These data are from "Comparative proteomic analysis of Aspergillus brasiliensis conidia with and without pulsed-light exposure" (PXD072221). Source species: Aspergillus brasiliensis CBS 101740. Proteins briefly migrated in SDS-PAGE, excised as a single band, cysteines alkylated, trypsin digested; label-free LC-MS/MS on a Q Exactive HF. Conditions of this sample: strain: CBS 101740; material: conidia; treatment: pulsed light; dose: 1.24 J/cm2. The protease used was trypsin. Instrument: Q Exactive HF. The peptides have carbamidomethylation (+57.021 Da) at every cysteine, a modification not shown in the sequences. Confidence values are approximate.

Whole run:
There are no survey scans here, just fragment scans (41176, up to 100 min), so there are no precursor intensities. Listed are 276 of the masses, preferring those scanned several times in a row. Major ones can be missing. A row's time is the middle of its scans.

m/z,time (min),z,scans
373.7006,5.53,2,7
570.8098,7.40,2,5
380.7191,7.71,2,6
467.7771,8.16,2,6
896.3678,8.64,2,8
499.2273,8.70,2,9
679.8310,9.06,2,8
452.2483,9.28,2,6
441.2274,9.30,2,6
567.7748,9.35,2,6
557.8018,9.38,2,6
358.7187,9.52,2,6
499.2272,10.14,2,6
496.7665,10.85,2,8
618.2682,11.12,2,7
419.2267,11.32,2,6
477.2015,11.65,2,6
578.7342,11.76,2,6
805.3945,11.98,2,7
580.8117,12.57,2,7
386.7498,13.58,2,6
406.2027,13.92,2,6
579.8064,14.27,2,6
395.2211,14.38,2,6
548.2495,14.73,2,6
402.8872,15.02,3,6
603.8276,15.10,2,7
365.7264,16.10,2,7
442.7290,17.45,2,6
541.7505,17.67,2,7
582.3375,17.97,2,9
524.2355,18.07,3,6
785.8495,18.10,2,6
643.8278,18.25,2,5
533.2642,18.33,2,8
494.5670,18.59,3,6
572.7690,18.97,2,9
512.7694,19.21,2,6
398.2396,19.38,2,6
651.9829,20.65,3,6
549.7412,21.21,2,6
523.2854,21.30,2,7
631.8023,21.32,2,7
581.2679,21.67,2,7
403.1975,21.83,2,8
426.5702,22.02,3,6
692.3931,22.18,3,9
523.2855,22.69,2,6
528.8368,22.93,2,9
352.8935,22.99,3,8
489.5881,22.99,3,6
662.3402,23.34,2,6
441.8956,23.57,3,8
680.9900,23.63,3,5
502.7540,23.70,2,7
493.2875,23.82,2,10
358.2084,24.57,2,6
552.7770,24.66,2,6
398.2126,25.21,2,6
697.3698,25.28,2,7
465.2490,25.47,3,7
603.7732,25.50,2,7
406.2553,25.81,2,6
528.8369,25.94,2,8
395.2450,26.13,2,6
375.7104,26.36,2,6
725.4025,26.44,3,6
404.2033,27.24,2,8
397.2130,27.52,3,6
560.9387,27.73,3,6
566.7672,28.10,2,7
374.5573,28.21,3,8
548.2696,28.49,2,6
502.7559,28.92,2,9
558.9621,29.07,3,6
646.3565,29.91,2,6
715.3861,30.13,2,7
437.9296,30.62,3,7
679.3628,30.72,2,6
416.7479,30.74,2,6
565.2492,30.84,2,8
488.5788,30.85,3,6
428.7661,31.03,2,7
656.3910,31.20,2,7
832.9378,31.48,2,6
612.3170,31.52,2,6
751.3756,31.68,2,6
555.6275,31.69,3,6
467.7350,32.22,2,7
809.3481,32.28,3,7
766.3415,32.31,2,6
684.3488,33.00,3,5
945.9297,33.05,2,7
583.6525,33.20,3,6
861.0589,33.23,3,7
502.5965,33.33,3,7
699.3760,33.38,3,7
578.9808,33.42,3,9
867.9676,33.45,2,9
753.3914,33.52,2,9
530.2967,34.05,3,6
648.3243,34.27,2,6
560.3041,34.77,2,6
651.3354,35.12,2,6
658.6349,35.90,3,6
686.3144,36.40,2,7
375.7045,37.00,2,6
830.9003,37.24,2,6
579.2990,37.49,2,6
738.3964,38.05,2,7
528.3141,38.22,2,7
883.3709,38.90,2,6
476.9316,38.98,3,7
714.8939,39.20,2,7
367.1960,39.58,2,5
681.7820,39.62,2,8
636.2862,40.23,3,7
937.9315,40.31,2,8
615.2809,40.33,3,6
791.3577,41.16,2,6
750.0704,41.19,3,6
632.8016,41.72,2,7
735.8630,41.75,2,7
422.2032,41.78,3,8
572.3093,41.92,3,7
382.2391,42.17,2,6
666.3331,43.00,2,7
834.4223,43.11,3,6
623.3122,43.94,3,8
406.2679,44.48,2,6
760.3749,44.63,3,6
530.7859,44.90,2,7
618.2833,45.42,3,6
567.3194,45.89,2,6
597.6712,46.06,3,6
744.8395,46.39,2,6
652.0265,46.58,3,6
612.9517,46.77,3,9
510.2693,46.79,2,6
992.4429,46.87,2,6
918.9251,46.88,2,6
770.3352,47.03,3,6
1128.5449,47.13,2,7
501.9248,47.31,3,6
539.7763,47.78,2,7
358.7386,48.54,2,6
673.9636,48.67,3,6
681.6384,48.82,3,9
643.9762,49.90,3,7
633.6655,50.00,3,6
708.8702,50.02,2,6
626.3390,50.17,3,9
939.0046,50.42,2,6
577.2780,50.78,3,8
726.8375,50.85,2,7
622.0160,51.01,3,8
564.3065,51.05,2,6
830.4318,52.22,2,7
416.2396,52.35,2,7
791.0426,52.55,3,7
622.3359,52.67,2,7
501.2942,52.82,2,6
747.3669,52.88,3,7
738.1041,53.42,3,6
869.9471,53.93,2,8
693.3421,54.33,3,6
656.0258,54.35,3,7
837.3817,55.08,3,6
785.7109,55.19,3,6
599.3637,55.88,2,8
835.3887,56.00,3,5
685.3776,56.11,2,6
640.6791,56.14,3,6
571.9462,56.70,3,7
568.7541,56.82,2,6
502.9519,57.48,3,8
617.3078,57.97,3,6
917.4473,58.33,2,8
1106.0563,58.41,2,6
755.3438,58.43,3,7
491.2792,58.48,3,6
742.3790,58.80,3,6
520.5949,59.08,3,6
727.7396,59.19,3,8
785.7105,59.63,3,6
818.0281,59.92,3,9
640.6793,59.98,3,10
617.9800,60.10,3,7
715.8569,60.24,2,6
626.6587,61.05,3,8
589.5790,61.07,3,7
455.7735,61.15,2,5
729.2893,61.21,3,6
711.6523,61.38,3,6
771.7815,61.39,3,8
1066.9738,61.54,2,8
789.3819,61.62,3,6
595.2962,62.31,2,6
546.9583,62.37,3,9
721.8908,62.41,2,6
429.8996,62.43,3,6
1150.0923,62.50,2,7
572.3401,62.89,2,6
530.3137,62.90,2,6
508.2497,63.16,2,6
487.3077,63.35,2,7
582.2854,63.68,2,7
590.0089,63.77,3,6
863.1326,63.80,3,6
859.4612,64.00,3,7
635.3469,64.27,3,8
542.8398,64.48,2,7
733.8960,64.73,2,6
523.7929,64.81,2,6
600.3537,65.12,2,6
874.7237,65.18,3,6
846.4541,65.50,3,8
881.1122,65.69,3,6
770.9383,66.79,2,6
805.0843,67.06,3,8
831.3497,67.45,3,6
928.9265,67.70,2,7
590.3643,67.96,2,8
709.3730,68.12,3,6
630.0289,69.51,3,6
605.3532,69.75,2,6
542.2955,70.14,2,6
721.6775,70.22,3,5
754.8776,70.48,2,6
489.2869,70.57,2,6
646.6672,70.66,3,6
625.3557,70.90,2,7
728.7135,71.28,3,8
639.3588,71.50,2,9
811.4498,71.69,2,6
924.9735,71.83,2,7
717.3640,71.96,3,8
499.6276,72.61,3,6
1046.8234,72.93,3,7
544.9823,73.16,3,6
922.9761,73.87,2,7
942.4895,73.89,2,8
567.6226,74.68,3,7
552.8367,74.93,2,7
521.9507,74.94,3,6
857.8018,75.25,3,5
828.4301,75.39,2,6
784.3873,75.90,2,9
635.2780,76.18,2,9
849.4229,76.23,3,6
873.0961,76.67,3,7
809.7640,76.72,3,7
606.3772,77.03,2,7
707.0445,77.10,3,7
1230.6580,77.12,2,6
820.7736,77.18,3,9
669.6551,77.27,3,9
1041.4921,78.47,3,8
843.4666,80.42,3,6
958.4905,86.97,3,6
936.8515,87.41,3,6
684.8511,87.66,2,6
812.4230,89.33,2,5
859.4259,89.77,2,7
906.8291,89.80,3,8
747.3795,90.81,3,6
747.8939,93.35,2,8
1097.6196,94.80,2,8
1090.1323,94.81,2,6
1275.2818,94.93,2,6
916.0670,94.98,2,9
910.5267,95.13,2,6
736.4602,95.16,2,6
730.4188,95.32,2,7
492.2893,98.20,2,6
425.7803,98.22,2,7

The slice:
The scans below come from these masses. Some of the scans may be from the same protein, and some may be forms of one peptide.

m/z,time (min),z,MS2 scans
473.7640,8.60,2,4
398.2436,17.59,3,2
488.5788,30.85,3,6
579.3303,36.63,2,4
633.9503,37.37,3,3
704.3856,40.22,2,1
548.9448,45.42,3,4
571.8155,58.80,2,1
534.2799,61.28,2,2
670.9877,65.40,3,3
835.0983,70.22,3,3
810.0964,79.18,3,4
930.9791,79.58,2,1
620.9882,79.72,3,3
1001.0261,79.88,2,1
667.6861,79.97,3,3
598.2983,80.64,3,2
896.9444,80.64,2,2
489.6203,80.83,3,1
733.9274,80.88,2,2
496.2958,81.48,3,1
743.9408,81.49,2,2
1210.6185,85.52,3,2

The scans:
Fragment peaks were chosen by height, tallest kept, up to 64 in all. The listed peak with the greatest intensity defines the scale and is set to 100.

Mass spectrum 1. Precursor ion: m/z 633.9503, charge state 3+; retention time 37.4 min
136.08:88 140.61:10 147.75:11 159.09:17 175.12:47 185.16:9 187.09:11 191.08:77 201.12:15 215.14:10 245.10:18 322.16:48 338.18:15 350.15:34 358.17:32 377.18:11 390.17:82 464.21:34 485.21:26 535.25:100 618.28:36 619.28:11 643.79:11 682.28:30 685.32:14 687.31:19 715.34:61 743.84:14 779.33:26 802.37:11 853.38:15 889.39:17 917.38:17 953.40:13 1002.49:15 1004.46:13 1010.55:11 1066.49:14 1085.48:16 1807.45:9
Fragment annotation: y1 (175.12); y3 (377.18); y4 (464.21); y5 (535.25); y6 (682.28); y7 (779.33); y7²⁺ (390.17); y9 (953.40); y10 (1066.49); b2 (350.15); y6-CH4SO (618.28); y7-CH4SO (715.34); y7-CH4SO²⁺ (358.17); a2 (322.16); int(LS) (201.12); int(PM[Oxidation]) (245.10); int(LSH) (338.18); int(LSHM[Oxidation]) (485.21); imm(Y) (136.08); imm(W) (159.09)
Potential peptides:
#1 YWLSHM[Oxidation]LSSPM[Oxidation]ASSDR (very high, 99%)
Source protein: Nephrocystin 3-like N-terminal domain-containing protein (ASPBRDRAFT_162737, A0A1L9U5M6)

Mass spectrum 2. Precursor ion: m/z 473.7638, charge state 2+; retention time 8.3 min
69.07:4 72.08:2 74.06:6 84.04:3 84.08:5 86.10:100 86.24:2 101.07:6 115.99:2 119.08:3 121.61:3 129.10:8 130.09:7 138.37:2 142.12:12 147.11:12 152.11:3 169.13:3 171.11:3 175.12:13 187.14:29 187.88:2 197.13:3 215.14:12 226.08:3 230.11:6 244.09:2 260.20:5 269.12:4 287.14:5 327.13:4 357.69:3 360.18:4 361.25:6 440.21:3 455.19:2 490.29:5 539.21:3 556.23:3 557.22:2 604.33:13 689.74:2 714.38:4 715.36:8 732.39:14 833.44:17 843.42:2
Fragment annotation: y1 (147.11); y2 (260.20); y3 (361.25); y4 (490.29); y5 (604.33); y6 (732.39); y7 (833.44); b2 (215.14); y1-H2O (129.10); y1-NH3 (130.09); y6-H2O (714.38); y6-NH3 (715.36); y6-H2O²⁺ (357.69); b2-H2O (197.13); b4-NH3 (440.21); a2 (187.14); int(NE-H2O) (226.08); int(TQ) (230.11); int(NE) (244.09); imm(T) (74.06); imm(E-H2O) (84.04); imm(K-NH3) (84.08); imm(L/I) (86.10); imm(Q) (101.07)
Potential peptides:
#1 ITQNETIK (very high, 99%)
Source protein: 60S ribosomal protein L11 (ASPBRDRAFT_126882, A0A1L9UHX0)

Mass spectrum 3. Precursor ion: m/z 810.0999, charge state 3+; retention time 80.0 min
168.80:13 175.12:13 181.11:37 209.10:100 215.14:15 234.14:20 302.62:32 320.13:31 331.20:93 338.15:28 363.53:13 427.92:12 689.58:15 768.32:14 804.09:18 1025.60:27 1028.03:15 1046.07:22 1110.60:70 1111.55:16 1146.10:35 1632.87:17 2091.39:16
Fragment annotation: y2 (234.14); y3 (331.20); y20²⁺ (1046.07); y21²⁺ (1110.60); b2 (209.10); b3 (338.15); b3-H2O (320.13); a2 (181.11); precursor-H2O³⁺ (804.09)
Potential peptides:
#1 HAETTVSAFLGLLRDTVANTPSK (low, 60%)
Source protein: Nephrocystin 3-like N-terminal domain-containing protein (ASPBRDRAFT_162737, A0A1L9U5M6), if the peptide is right

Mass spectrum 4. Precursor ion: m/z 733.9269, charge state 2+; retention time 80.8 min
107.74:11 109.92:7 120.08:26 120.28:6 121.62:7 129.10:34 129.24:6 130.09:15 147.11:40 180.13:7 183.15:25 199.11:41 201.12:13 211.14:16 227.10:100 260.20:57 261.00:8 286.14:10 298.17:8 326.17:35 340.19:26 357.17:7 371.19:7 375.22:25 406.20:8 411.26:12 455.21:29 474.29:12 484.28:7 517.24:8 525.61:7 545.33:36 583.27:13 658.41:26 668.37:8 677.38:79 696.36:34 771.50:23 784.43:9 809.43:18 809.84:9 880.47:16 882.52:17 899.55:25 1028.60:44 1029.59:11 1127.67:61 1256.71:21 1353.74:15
Fragment annotation: y1 (147.11); y2 (260.20); y3 (375.22); y4 (474.29); y5 (545.33); y6 (658.41); y7 (771.50); y8 (899.55); y9 (1028.60); y10 (1127.67); y11 (1256.71); y12²⁺ (677.38); b2 (211.14); b3 (340.19); b6 (696.36); b7 (809.43); y1-H2O (129.10); y1-NH3 (130.09); y8-NH3 (882.52); y12-H2O²⁺ (668.37); a2 (183.15); int(PE-CO) (199.11); int(PE) (227.10); int(AVD) (286.14); int(PEV) (326.17); int(EQL) (371.19); int(PEVE) (455.21)
Potential peptides:
#1 IPEVEQLLAVDLK (very high, 99%)
Source protein: Nephrocystin 3-like N-terminal domain-containing protein (ASPBRDRAFT_162737, A0A1L9U5M6)

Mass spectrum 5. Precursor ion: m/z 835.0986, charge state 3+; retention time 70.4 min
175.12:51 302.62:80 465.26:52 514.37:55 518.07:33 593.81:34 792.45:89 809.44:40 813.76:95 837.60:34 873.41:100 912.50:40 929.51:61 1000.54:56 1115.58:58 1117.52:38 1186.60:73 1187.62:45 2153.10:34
Fragment annotation: y1 (175.12); y4 (514.37); y6 (792.45); y7 (929.51); y7²⁺ (465.26); y8 (1000.54); y9 (1115.58); y10 (1186.60); y10²⁺ (593.81); b7 (873.41); b9 (1117.52); y7-NH3 (912.50); precursor-CH4SO³⁺ (813.76)
Potential peptides:
#1 AQM[Oxidation]RQELPFSLADAHYDLLIR (high, 90%)
Source protein: Nephrocystin 3-like N-terminal domain-containing protein (ASPBRDRAFT_162737, A0A1L9U5M6)

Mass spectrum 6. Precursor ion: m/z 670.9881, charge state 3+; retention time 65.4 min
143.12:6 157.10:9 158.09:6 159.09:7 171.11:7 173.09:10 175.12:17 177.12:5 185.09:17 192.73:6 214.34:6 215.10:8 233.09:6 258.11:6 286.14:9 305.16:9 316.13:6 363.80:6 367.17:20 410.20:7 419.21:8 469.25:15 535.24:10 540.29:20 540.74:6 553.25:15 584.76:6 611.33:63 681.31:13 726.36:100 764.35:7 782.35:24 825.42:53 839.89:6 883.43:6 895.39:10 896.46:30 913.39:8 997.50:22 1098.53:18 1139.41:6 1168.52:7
Fragment annotation: y1 (175.12); y3 (469.25); y4 (540.29); y5 (611.33); y6 (726.36); y7 (825.42); y8 (896.46); y9 (997.50); b3 (367.17); b4 (553.25); b5 (681.31); b6 (782.35); b7 (913.39); y1-NH3 (158.09); y2-NH3 (305.16); b4-H2O (535.24); b6-H2O (764.35); b7-H2O (895.39); b10-H2O (1168.52); b10-H2O²⁺ (584.76); int(AV-CO) (143.12); int(AV) (171.11); int(TA) (173.09); int(VD) (215.10); int(TM) (233.09); int(DAA) (258.11); int(AVD) (286.14); imm(W) (159.09)
Potential peptides:
#1 TQHWQTMTTAVDAAFFR (very high, 99%)
Source protein: Nephrocystin 3-like N-terminal domain-containing protein (ASPBRDRAFT_162737, A0A1L9U5M6)

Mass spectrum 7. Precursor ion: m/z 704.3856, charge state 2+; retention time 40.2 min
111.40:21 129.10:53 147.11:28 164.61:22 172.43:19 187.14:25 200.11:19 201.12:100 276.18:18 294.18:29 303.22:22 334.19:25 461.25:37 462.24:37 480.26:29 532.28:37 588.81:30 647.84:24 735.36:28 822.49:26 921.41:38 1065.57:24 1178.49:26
Against scan 2, the neutral mass is about 461.24 Da heavier. The peaks in common include scan 2's y1. Moved by the same mass: scan 2's y3 to 822.49 (y6 here), y5 to 1065.57 (y8 here).
Fragment annotation: y1 (147.11); y2 (294.18); y3 (480.26); y6 (822.49); y8 (1065.57); y10²⁺ (647.84); y1-H2O (129.10); y3-H2O (462.24); y9-NH3²⁺ (588.81); a2 (187.14)
Potential peptides:
#1 ITQNETIKWFK (very high, 99%)
Source protein: 60S ribosomal protein L11 (ASPBRDRAFT_126882, A0A1L9UHX0)

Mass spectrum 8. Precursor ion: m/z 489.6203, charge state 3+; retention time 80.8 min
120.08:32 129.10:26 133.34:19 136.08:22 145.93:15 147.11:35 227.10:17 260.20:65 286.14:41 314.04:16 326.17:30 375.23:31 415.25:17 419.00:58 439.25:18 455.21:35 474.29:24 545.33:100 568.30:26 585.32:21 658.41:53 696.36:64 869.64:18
The same neutral mass as scan 4, in a different charge state and at about the same time. The peaks in common include scan 4's b6, y1, y2, y3, y4, y5 and y6.
Fragment annotation: y1 (147.11); y2 (260.20); y3 (375.23); y4 (474.29); y5 (545.33); y6 (658.41); b4 (439.25); b5 (568.30); b6 (696.36); y1-H2O (129.10); int(PE) (227.10); int(AVD) (286.14); int(PEV) (326.17); int(PEVE) (455.21)
Potential peptides:
#1 IPEVEQLLAVDLK (very high, 99%)
Source protein: Nephrocystin 3-like N-terminal domain-containing protein (ASPBRDRAFT_162737, A0A1L9U5M6)

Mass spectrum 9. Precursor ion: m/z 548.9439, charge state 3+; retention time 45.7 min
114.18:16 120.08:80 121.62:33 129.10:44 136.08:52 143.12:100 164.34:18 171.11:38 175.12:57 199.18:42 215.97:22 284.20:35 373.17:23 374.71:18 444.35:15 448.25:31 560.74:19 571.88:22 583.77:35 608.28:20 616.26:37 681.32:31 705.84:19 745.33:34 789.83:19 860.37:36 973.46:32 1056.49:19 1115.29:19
Fragment annotation: y1 (175.12); y4 (448.25); y5 (608.28); y6 (745.33); y6²⁺ (373.17); y7 (860.37); y8 (973.46); y9²⁺ (560.74); y11²⁺ (681.32); b2 (171.11); b3 (284.20); y9-CH4SO (1056.49); y10-NH3²⁺ (616.26); a2 (143.12)
Potential peptides:
#1 GILIQM[Oxidation]LDHCVSSR (very high, 99%)
Source protein: Nephrocystin 3-like N-terminal domain-containing protein (ASPBRDRAFT_162737, A0A1L9U5M6)

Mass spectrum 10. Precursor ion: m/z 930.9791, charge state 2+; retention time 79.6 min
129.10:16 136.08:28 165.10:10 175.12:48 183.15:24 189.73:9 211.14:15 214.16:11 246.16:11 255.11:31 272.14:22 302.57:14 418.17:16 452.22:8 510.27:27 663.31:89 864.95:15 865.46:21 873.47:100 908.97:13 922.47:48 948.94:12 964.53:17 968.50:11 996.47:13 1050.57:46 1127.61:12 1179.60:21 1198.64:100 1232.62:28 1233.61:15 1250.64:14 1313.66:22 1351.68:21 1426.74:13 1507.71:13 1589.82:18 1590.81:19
Fragment annotation: y1 (175.12); y2 (246.16); y4 (510.27); y7 (865.46); y8 (964.53); y9 (1127.61); y10 (1198.64); y11 (1313.66); y12 (1426.74); y13 (1589.82); y14²⁺ (873.47); b2 (272.14); b5 (663.31); b8 (996.47); b11 (1351.68); y14-NH3²⁺ (864.95); b2-NH3 (255.11); b3-NH3 (418.17); precursor-NH3²⁺ (922.47); imm(Y) (136.08); y13+i (1590.81)
Potential peptides:
#1 DRYLDAYVLLEYTAR (very high, 99%)
Source protein: Nephrocystin 3-like N-terminal domain-containing protein (ASPBRDRAFT_162737, A0A1L9U5M6)

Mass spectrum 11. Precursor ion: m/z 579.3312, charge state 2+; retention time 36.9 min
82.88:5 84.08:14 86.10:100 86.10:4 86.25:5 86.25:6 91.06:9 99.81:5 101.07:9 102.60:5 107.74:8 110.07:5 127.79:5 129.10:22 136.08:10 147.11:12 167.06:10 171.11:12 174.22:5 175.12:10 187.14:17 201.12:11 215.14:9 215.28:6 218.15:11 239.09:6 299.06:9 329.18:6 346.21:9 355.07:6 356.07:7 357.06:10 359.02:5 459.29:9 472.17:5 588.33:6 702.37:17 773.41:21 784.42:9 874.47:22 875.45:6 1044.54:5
Fragment annotation: y1 (147.11); y2 (218.15); y3 (346.21); y4 (459.29); y5 (588.33); y6 (702.37); y7 (773.41); y8 (874.47); b2 (171.11); y1-H2O (129.10); y2-NH3 (201.12); y3-NH3 (329.18); int(LT-CO) (187.14); int(LT) (215.14); imm(K-NH3) (84.08); imm(L/I) (86.10); imm(Q) (101.07)
Potential peptides:
#1 LGLTANEIQAK (very high, 99%)
Source protein: Nephrocystin 3-like N-terminal domain-containing protein (ASPBRDRAFT_162737, A0A1L9U5M6)

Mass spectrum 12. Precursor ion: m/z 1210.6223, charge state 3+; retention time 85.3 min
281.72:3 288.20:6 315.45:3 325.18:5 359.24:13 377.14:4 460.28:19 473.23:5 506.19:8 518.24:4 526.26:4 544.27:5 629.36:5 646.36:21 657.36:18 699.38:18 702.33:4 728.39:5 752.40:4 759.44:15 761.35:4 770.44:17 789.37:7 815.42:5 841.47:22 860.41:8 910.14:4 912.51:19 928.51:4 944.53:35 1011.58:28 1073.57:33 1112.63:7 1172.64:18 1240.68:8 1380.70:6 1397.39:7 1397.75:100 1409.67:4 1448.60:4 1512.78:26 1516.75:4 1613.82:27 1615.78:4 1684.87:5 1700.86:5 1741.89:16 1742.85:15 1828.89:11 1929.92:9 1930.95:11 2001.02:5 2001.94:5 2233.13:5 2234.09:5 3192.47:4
Fragment annotation: none
Potential peptides: no peptide assigned

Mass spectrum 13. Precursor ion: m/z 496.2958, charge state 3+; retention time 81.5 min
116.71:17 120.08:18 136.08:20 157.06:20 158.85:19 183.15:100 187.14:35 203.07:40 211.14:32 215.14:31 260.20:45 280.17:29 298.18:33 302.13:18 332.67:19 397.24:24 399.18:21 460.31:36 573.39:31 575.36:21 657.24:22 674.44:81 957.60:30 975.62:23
Fragment annotation: y2 (260.20); y3²⁺ (187.14); y4 (460.31); y5 (573.39); y6 (674.44); y9 (975.62); b2 (203.07); b3 (302.13); b4 (399.18); y9-H2O (957.60); int(PI-CO) (183.15); int(PI) (211.14); int(TL) (215.14); int(VPIS) (397.24)
Potential peptides:
#1 SDVPISTLTLSILK (very high, 99%)
Source protein: Nephrocystin 3-like N-terminal domain-containing protein (ASPBRDRAFT_162737, A0A1L9U5M6)

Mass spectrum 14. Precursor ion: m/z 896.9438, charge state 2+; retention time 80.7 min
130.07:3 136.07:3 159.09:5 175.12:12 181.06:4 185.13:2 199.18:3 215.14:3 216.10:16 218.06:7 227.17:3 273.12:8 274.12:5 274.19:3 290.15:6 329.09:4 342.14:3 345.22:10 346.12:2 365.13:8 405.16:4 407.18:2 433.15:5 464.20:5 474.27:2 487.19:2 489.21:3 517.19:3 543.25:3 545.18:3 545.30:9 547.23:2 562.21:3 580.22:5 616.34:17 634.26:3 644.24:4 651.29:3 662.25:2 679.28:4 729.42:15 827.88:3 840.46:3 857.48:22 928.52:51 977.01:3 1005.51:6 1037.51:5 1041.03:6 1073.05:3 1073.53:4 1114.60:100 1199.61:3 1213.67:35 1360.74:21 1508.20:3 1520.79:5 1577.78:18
Fragment annotation: y1 (175.12); y2 (274.19); y3 (345.22); y4 (474.27); y5 (545.30); y6 (616.34); y7 (729.42); y8 (857.48); y9 (928.52); y10 (1114.60); y11 (1213.67); y12 (1360.74); y14 (1577.78); b2 (216.10); b3 (273.12); b4 (433.15); b5 (580.22); b6 (679.28); y8-NH3 (840.46); b5-H2O (562.21); b6-NH3 (662.25); a4 (405.16); a6 (651.29); int(LA) (185.13); int(GC) (218.06); int(QGC) (346.12); int(GCF) (365.13); int(GCFV) (464.20); imm(W) (159.09)
Potential peptides:
#1 SQGCFVWAQLAAEAVR (very high, 99%)
Source protein: Nephrocystin 3-like N-terminal domain-containing protein (ASPBRDRAFT_162737, A0A1L9U5M6)

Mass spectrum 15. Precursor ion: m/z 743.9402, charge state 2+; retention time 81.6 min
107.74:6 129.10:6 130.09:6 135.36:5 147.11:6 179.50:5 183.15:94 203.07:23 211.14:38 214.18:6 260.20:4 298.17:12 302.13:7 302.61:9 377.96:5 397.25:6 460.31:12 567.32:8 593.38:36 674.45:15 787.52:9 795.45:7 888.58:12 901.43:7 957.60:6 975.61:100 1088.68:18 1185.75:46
The same neutral mass as scan 13, at another charge and at about the same time. The peaks in common include that scan's b2, b3, y2, y4, y6 and y9.
Fragment annotation: y1 (147.11); y2 (260.20); y4 (460.31); y6 (674.45); y7 (787.52); y8 (888.58); y9 (975.61); y10 (1088.68); y11 (1185.75); y11²⁺ (593.38); b2 (203.07); b3 (302.13); y1-H2O (129.10); y1-NH3 (130.09); y9-H2O (957.60); int(PI-CO) (183.15); int(PI) (211.14); int(PIS) (298.17); int(VPIS) (397.25)
Potential peptides:
#1 SDVPISTLTLSILK (very high, 99%)
Source protein: Nephrocystin 3-like N-terminal domain-containing protein (ASPBRDRAFT_162737, A0A1L9U5M6)

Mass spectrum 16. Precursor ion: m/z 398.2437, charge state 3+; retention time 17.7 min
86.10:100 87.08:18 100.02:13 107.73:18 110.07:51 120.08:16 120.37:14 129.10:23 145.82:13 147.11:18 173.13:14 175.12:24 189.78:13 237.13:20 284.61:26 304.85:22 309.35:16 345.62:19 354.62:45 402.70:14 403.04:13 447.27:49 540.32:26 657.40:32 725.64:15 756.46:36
Fragment annotation: y1 (147.11); y6 (657.40); y7 (756.46); y8²⁺ (447.27); y10²⁺ (540.32); y1-H2O (129.10); a2 (173.13); int(VH) (237.13); imm(L/I) (86.10); imm(H) (110.07)
Potential peptides:
#1 ISVHVTVRGPK (very high, 99%)
Source protein: 60S ribosomal protein L11 (ASPBRDRAFT_126882, A0A1L9UHX0)

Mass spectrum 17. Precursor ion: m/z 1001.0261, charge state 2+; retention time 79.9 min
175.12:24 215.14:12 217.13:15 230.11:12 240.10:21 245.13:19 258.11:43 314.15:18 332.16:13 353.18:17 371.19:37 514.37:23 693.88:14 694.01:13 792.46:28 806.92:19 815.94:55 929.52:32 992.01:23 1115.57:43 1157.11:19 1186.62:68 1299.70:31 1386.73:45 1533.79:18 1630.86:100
Compared with scan 5, the neutral mass is about 502.24 Da lighter. Recurring here: scan 5's y1, y4, y6, y7 and y9.
Fragment annotation: y1 (175.12); y4 (514.37); y6 (792.46); y7 (929.52); y9 (1115.57); y10 (1186.62); y11 (1299.70); y12 (1386.73); y12²⁺ (693.88); y13 (1533.79); y14 (1630.86); y14²⁺ (815.94); b2 (258.11); b3 (371.19); y14-H2O²⁺ (806.92); b2-H2O (240.10); b3-H2O (353.18); a2 (230.11); precursor-H2O²⁺ (992.01); int(PF-CO) (217.13); int(PF) (245.13); int(PFS-H2O) (314.15); int(PFS) (332.16)
Potential peptides:
#1 QELPFSLADAHYDLLIR (very high, 99%)
Source protein: Nephrocystin 3-like N-terminal domain-containing protein (ASPBRDRAFT_162737, A0A1L9U5M6)

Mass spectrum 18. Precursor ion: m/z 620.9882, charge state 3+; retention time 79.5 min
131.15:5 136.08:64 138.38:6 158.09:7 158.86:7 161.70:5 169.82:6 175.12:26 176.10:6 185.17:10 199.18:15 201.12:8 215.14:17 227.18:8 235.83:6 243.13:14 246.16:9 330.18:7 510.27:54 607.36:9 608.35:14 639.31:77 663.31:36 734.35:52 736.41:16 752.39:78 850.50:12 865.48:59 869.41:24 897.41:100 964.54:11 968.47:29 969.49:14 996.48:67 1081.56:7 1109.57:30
Same neutral mass as scan 10, in a different charge state and at about the same time. Recurring here: scan 10's b5, b8, y1, y2, y4, y7 and y8.
Fragment annotation: y1 (175.12); y2 (246.16); y4 (510.27); y5 (639.31); y6 (752.39); y7 (865.48); y8 (964.54); b5 (663.31); b6 (734.35); b7 (897.41); b8 (996.48); b9 (1109.57); y1-NH3 (158.09); y3-NH3 (330.18); a7 (869.41); int(LL-CO) (199.18); int(LE-CO) (215.14); int(LL) (227.18); int(LE) (243.13); imm(Y) (136.08)
Potential peptides:
#1 DRYLDAYVLLEYTAR (very high, 99%)
Source protein: Nephrocystin 3-like N-terminal domain-containing protein (ASPBRDRAFT_162737, A0A1L9U5M6)

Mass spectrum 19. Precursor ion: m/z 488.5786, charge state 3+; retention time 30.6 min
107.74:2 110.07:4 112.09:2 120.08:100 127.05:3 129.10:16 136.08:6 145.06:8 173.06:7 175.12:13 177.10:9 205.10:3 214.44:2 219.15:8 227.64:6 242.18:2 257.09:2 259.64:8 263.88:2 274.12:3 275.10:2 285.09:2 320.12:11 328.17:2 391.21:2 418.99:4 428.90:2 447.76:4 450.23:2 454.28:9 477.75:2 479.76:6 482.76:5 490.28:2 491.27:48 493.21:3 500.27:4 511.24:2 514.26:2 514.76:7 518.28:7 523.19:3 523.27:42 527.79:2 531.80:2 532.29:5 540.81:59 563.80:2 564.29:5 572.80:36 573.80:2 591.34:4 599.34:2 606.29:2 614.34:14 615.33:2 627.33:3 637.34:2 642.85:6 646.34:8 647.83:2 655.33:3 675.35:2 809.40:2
Fragment annotation: y1 (175.12); y4 (518.28); y4²⁺ (259.64); y5 (655.33); y5²⁺ (328.17); y7²⁺ (479.76); y8²⁺ (523.27); y9²⁺ (572.80); y10²⁺ (646.34); b2 (173.06); b3 (320.12); b7 (809.40); y4-CH4SO (454.28); y4-CH4SO²⁺ (227.64); y5-CH4SO (591.34); y7-CH4SO²⁺ (447.76); y8-CH4SO²⁺ (491.27); y8-H2O²⁺ (514.26); y8-NH3²⁺ (514.76); y9-CH4SO²⁺ (540.81); y9-H2O²⁺ (563.80); y9-NH3²⁺ (564.29); y10-CH4SO²⁺ (614.34); y10-H2O²⁺ (637.34); a2 (145.06); int(GF-CO) (177.10); int(GF) (205.10); int(SFR) (391.21); int(VSFR) (490.28); imm(H) (110.07); imm(R-NH3) (112.09); imm(F) (120.08)
Potential peptides:
#1 DGFVSFRHPM[Oxidation]VR (very high, 99%)
Source protein: Nephrocystin 3-like N-terminal domain-containing protein (ASPBRDRAFT_162737, A0A1L9U5M6)

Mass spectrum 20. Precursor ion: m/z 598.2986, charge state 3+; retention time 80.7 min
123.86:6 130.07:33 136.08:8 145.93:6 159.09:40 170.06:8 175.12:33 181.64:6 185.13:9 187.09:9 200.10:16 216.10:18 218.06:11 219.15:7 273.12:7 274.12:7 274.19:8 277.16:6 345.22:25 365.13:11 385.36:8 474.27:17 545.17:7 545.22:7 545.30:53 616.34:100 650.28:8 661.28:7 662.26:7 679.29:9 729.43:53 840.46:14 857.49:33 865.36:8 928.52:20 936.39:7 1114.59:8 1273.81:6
The same neutral mass as scan 14, at another charge and at about the same time. The peaks in common include that scan's y3, y4, y5, y6, y7, y8, y9 and y10.
Fragment annotation: y1 (175.12); y2 (274.19); y3 (345.22); y4 (474.27); y5 (545.30); y6 (616.34); y7 (729.43); y8 (857.49); y9 (928.52); y10 (1114.59); b2 (216.10); b3 (273.12); b6 (679.29); b7 (865.36); b8 (936.39); y8-NH3 (840.46); b6-H2O (661.28); b6-NH3 (662.26); int(LA) (185.13); int(AQ) (200.10); int(GC) (218.06); int(GCF) (365.13); imm(W) (159.09)
Potential peptides:
#1 SQGCFVWAQLAAEAVR (very high, 99%)
Source protein: Nephrocystin 3-like N-terminal domain-containing protein (ASPBRDRAFT_162737, A0A1L9U5M6)

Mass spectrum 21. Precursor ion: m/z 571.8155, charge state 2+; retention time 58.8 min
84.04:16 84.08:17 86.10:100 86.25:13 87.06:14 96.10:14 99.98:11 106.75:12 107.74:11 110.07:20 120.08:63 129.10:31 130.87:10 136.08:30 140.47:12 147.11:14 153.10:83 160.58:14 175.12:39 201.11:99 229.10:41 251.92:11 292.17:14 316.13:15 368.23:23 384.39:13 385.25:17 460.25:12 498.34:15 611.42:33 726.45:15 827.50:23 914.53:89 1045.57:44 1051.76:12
Fragment annotation: y1 (175.12); y3 (385.25); y4 (498.34); y5 (611.42); y6 (726.45); y7 (827.50); y8 (914.53); y9 (1045.57); b2 (229.10); b3 (316.13); y3-NH3 (368.23); a2 (201.11); imm(L/I) (86.10)
Potential peptides:
#1 PMSTDLLPIR (very high, 99%)
Source protein: Nephrocystin 3-like N-terminal domain-containing protein (ASPBRDRAFT_162737, A0A1L9U5M6)

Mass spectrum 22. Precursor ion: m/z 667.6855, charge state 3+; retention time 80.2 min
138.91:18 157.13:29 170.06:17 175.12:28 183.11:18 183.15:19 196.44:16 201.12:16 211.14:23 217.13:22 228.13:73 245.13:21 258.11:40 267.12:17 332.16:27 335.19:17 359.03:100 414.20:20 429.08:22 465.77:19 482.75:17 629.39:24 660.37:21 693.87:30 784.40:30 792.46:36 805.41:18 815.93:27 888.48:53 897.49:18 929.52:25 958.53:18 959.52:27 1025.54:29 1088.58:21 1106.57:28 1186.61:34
Same neutral mass as scan 17, in a different charge state and at about the same time. Shared peaks include that scan's b2, y1, y6, y7, y10, y12²⁺ and y14²⁺.
Fragment annotation: y1 (175.12); y5 (629.39); y6 (792.46); y7 (929.52); y10 (1186.61); y12²⁺ (693.87); y14²⁺ (815.93); b2 (258.11); int(PFS) (332.16)
Potential peptides:
#1 QELPFSLADAHYDLLIR (very high, 99%)
Source protein: Nephrocystin 3-like N-terminal domain-containing protein (ASPBRDRAFT_162737, A0A1L9U5M6)

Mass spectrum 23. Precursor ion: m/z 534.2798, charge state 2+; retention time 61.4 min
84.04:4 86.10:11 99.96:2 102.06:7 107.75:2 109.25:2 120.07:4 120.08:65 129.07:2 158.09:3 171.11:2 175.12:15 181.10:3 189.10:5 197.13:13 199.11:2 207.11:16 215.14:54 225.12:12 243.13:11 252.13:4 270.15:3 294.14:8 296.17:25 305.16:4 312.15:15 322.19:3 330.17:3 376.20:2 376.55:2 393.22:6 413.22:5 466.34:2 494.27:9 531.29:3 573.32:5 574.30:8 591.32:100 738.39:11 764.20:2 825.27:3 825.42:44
Fragment annotation: y1 (175.12); y2 (322.19); y3 (393.22); y4 (494.27); y5 (591.32); y5²⁺ (296.17); y6 (738.39); y7 (825.42); y7²⁺ (413.22); b2 (243.13); b3 (330.17); y1-NH3 (158.09); y2-NH3 (305.16); y3-NH3 (376.20); y5-H2O (573.32); b2-H2O (225.12); b3-H2O (312.15); a1 (102.06); a2 (215.14); int(PT-CO) (171.11); int(PT-H2O) (181.10); int(PT) (199.11); int(PTA-H2O) (252.13); int(PTA) (270.15); imm(E-H2O) (84.04); imm(L/I) (86.10); imm(F) (120.08)
Potential peptides:
#1 ELSFPTAFR (very high, 99%)
Source protein: Nephrocystin 3-like N-terminal domain-containing protein (ASPBRDRAFT_162737, A0A1L9U5M6)

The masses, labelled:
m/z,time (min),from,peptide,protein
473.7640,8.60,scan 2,ITQNETIK,60S ribosomal protein L11 (A0A1L9UHX0)
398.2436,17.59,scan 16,ISVHVTVRGPK,60S ribosomal protein L11 (A0A1L9UHX0)
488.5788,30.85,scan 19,DGFVSFRHPM[Oxidation]VR,Nephrocystin 3-like N-terminal domain-containing protein (A0A1L9U5M6)
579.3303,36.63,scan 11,LGLTANEIQAK,Nephrocystin 3-like N-terminal domain-containing protein (A0A1L9U5M6)
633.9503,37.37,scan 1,YWLSHM[Oxidation]LSSPM[Oxidation]ASSDR,Nephrocystin 3-like N-terminal domain-containing protein (A0A1L9U5M6)
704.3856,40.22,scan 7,ITQNETIKWFK,60S ribosomal protein L11 (A0A1L9UHX0)
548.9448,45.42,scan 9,GILIQM[Oxidation]LDHCVSSR,Nephrocystin 3-like N-terminal domain-containing protein (A0A1L9U5M6)
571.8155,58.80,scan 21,PMSTDLLPIR,Nephrocystin 3-like N-terminal domain-containing protein (A0A1L9U5M6)
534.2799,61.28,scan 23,ELSFPTAFR,Nephrocystin 3-like N-terminal domain-containing protein (A0A1L9U5M6)
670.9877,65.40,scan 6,TQHWQTMTTAVDAAFFR,Nephrocystin 3-like N-terminal domain-containing protein (A0A1L9U5M6)
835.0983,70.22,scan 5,AQM[Oxidation]RQELPFSLADAHYDLLIR,Nephrocystin 3-like N-terminal domain-containing protein (A0A1L9U5M6)
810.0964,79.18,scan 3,HAETTVSAFLGLLRDTVANTPSK (uncertain),"Nephrocystin 3-like N-terminal domain-containing protein (A0A1L9U5M6), if the peptide is right"
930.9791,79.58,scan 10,DRYLDAYVLLEYTAR,Nephrocystin 3-like N-terminal domain-containing protein (A0A1L9U5M6)
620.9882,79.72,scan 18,DRYLDAYVLLEYTAR,Nephrocystin 3-like N-terminal domain-containing protein (A0A1L9U5M6)
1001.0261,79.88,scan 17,QELPFSLADAHYDLLIR,Nephrocystin 3-like N-terminal domain-containing protein (A0A1L9U5M6)
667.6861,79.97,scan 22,QELPFSLADAHYDLLIR,Nephrocystin 3-like N-terminal domain-containing protein (A0A1L9U5M6)
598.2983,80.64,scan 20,SQGCFVWAQLAAEAVR,Nephrocystin 3-like N-terminal domain-containing protein (A0A1L9U5M6)
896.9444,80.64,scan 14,SQGCFVWAQLAAEAVR,Nephrocystin 3-like N-terminal domain-containing protein (A0A1L9U5M6)
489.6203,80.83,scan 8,IPEVEQLLAVDLK,Nephrocystin 3-like N-terminal domain-containing protein (A0A1L9U5M6)
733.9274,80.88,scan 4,IPEVEQLLAVDLK,Nephrocystin 3-like N-terminal domain-containing protein (A0A1L9U5M6)
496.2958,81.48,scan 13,SDVPISTLTLSILK,Nephrocystin 3-like N-terminal domain-containing protein (A0A1L9U5M6)
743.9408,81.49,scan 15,SDVPISTLTLSILK,Nephrocystin 3-like N-terminal domain-containing protein (A0A1L9U5M6)
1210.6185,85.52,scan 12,not assigned,-

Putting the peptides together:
- Scans 1, 4, 5, 6, 8, 9, 10, 11, 13, 14, 15, 17, 18, 19, 20, 21, 22 and 23: 13 peptides of Nephrocystin 3-like N-terminal domain-containing protein (ASPBRDRAFT_162737, A0A1L9U5M6). These scans cover residues 37-47, 184-200, 317-344, 429-438, 490-505, 558-570, 597-608, 615-635 and 661-700 of its 2001 residues. Scan 3 may belong here too.
- Scans 2, 7 and 16: 3 peptides of 60S ribosomal protein L11 (ASPBRDRAFT_126882, A0A1L9UHX0). These scans cover residues 69-79 and 158-168 of its 176 residues.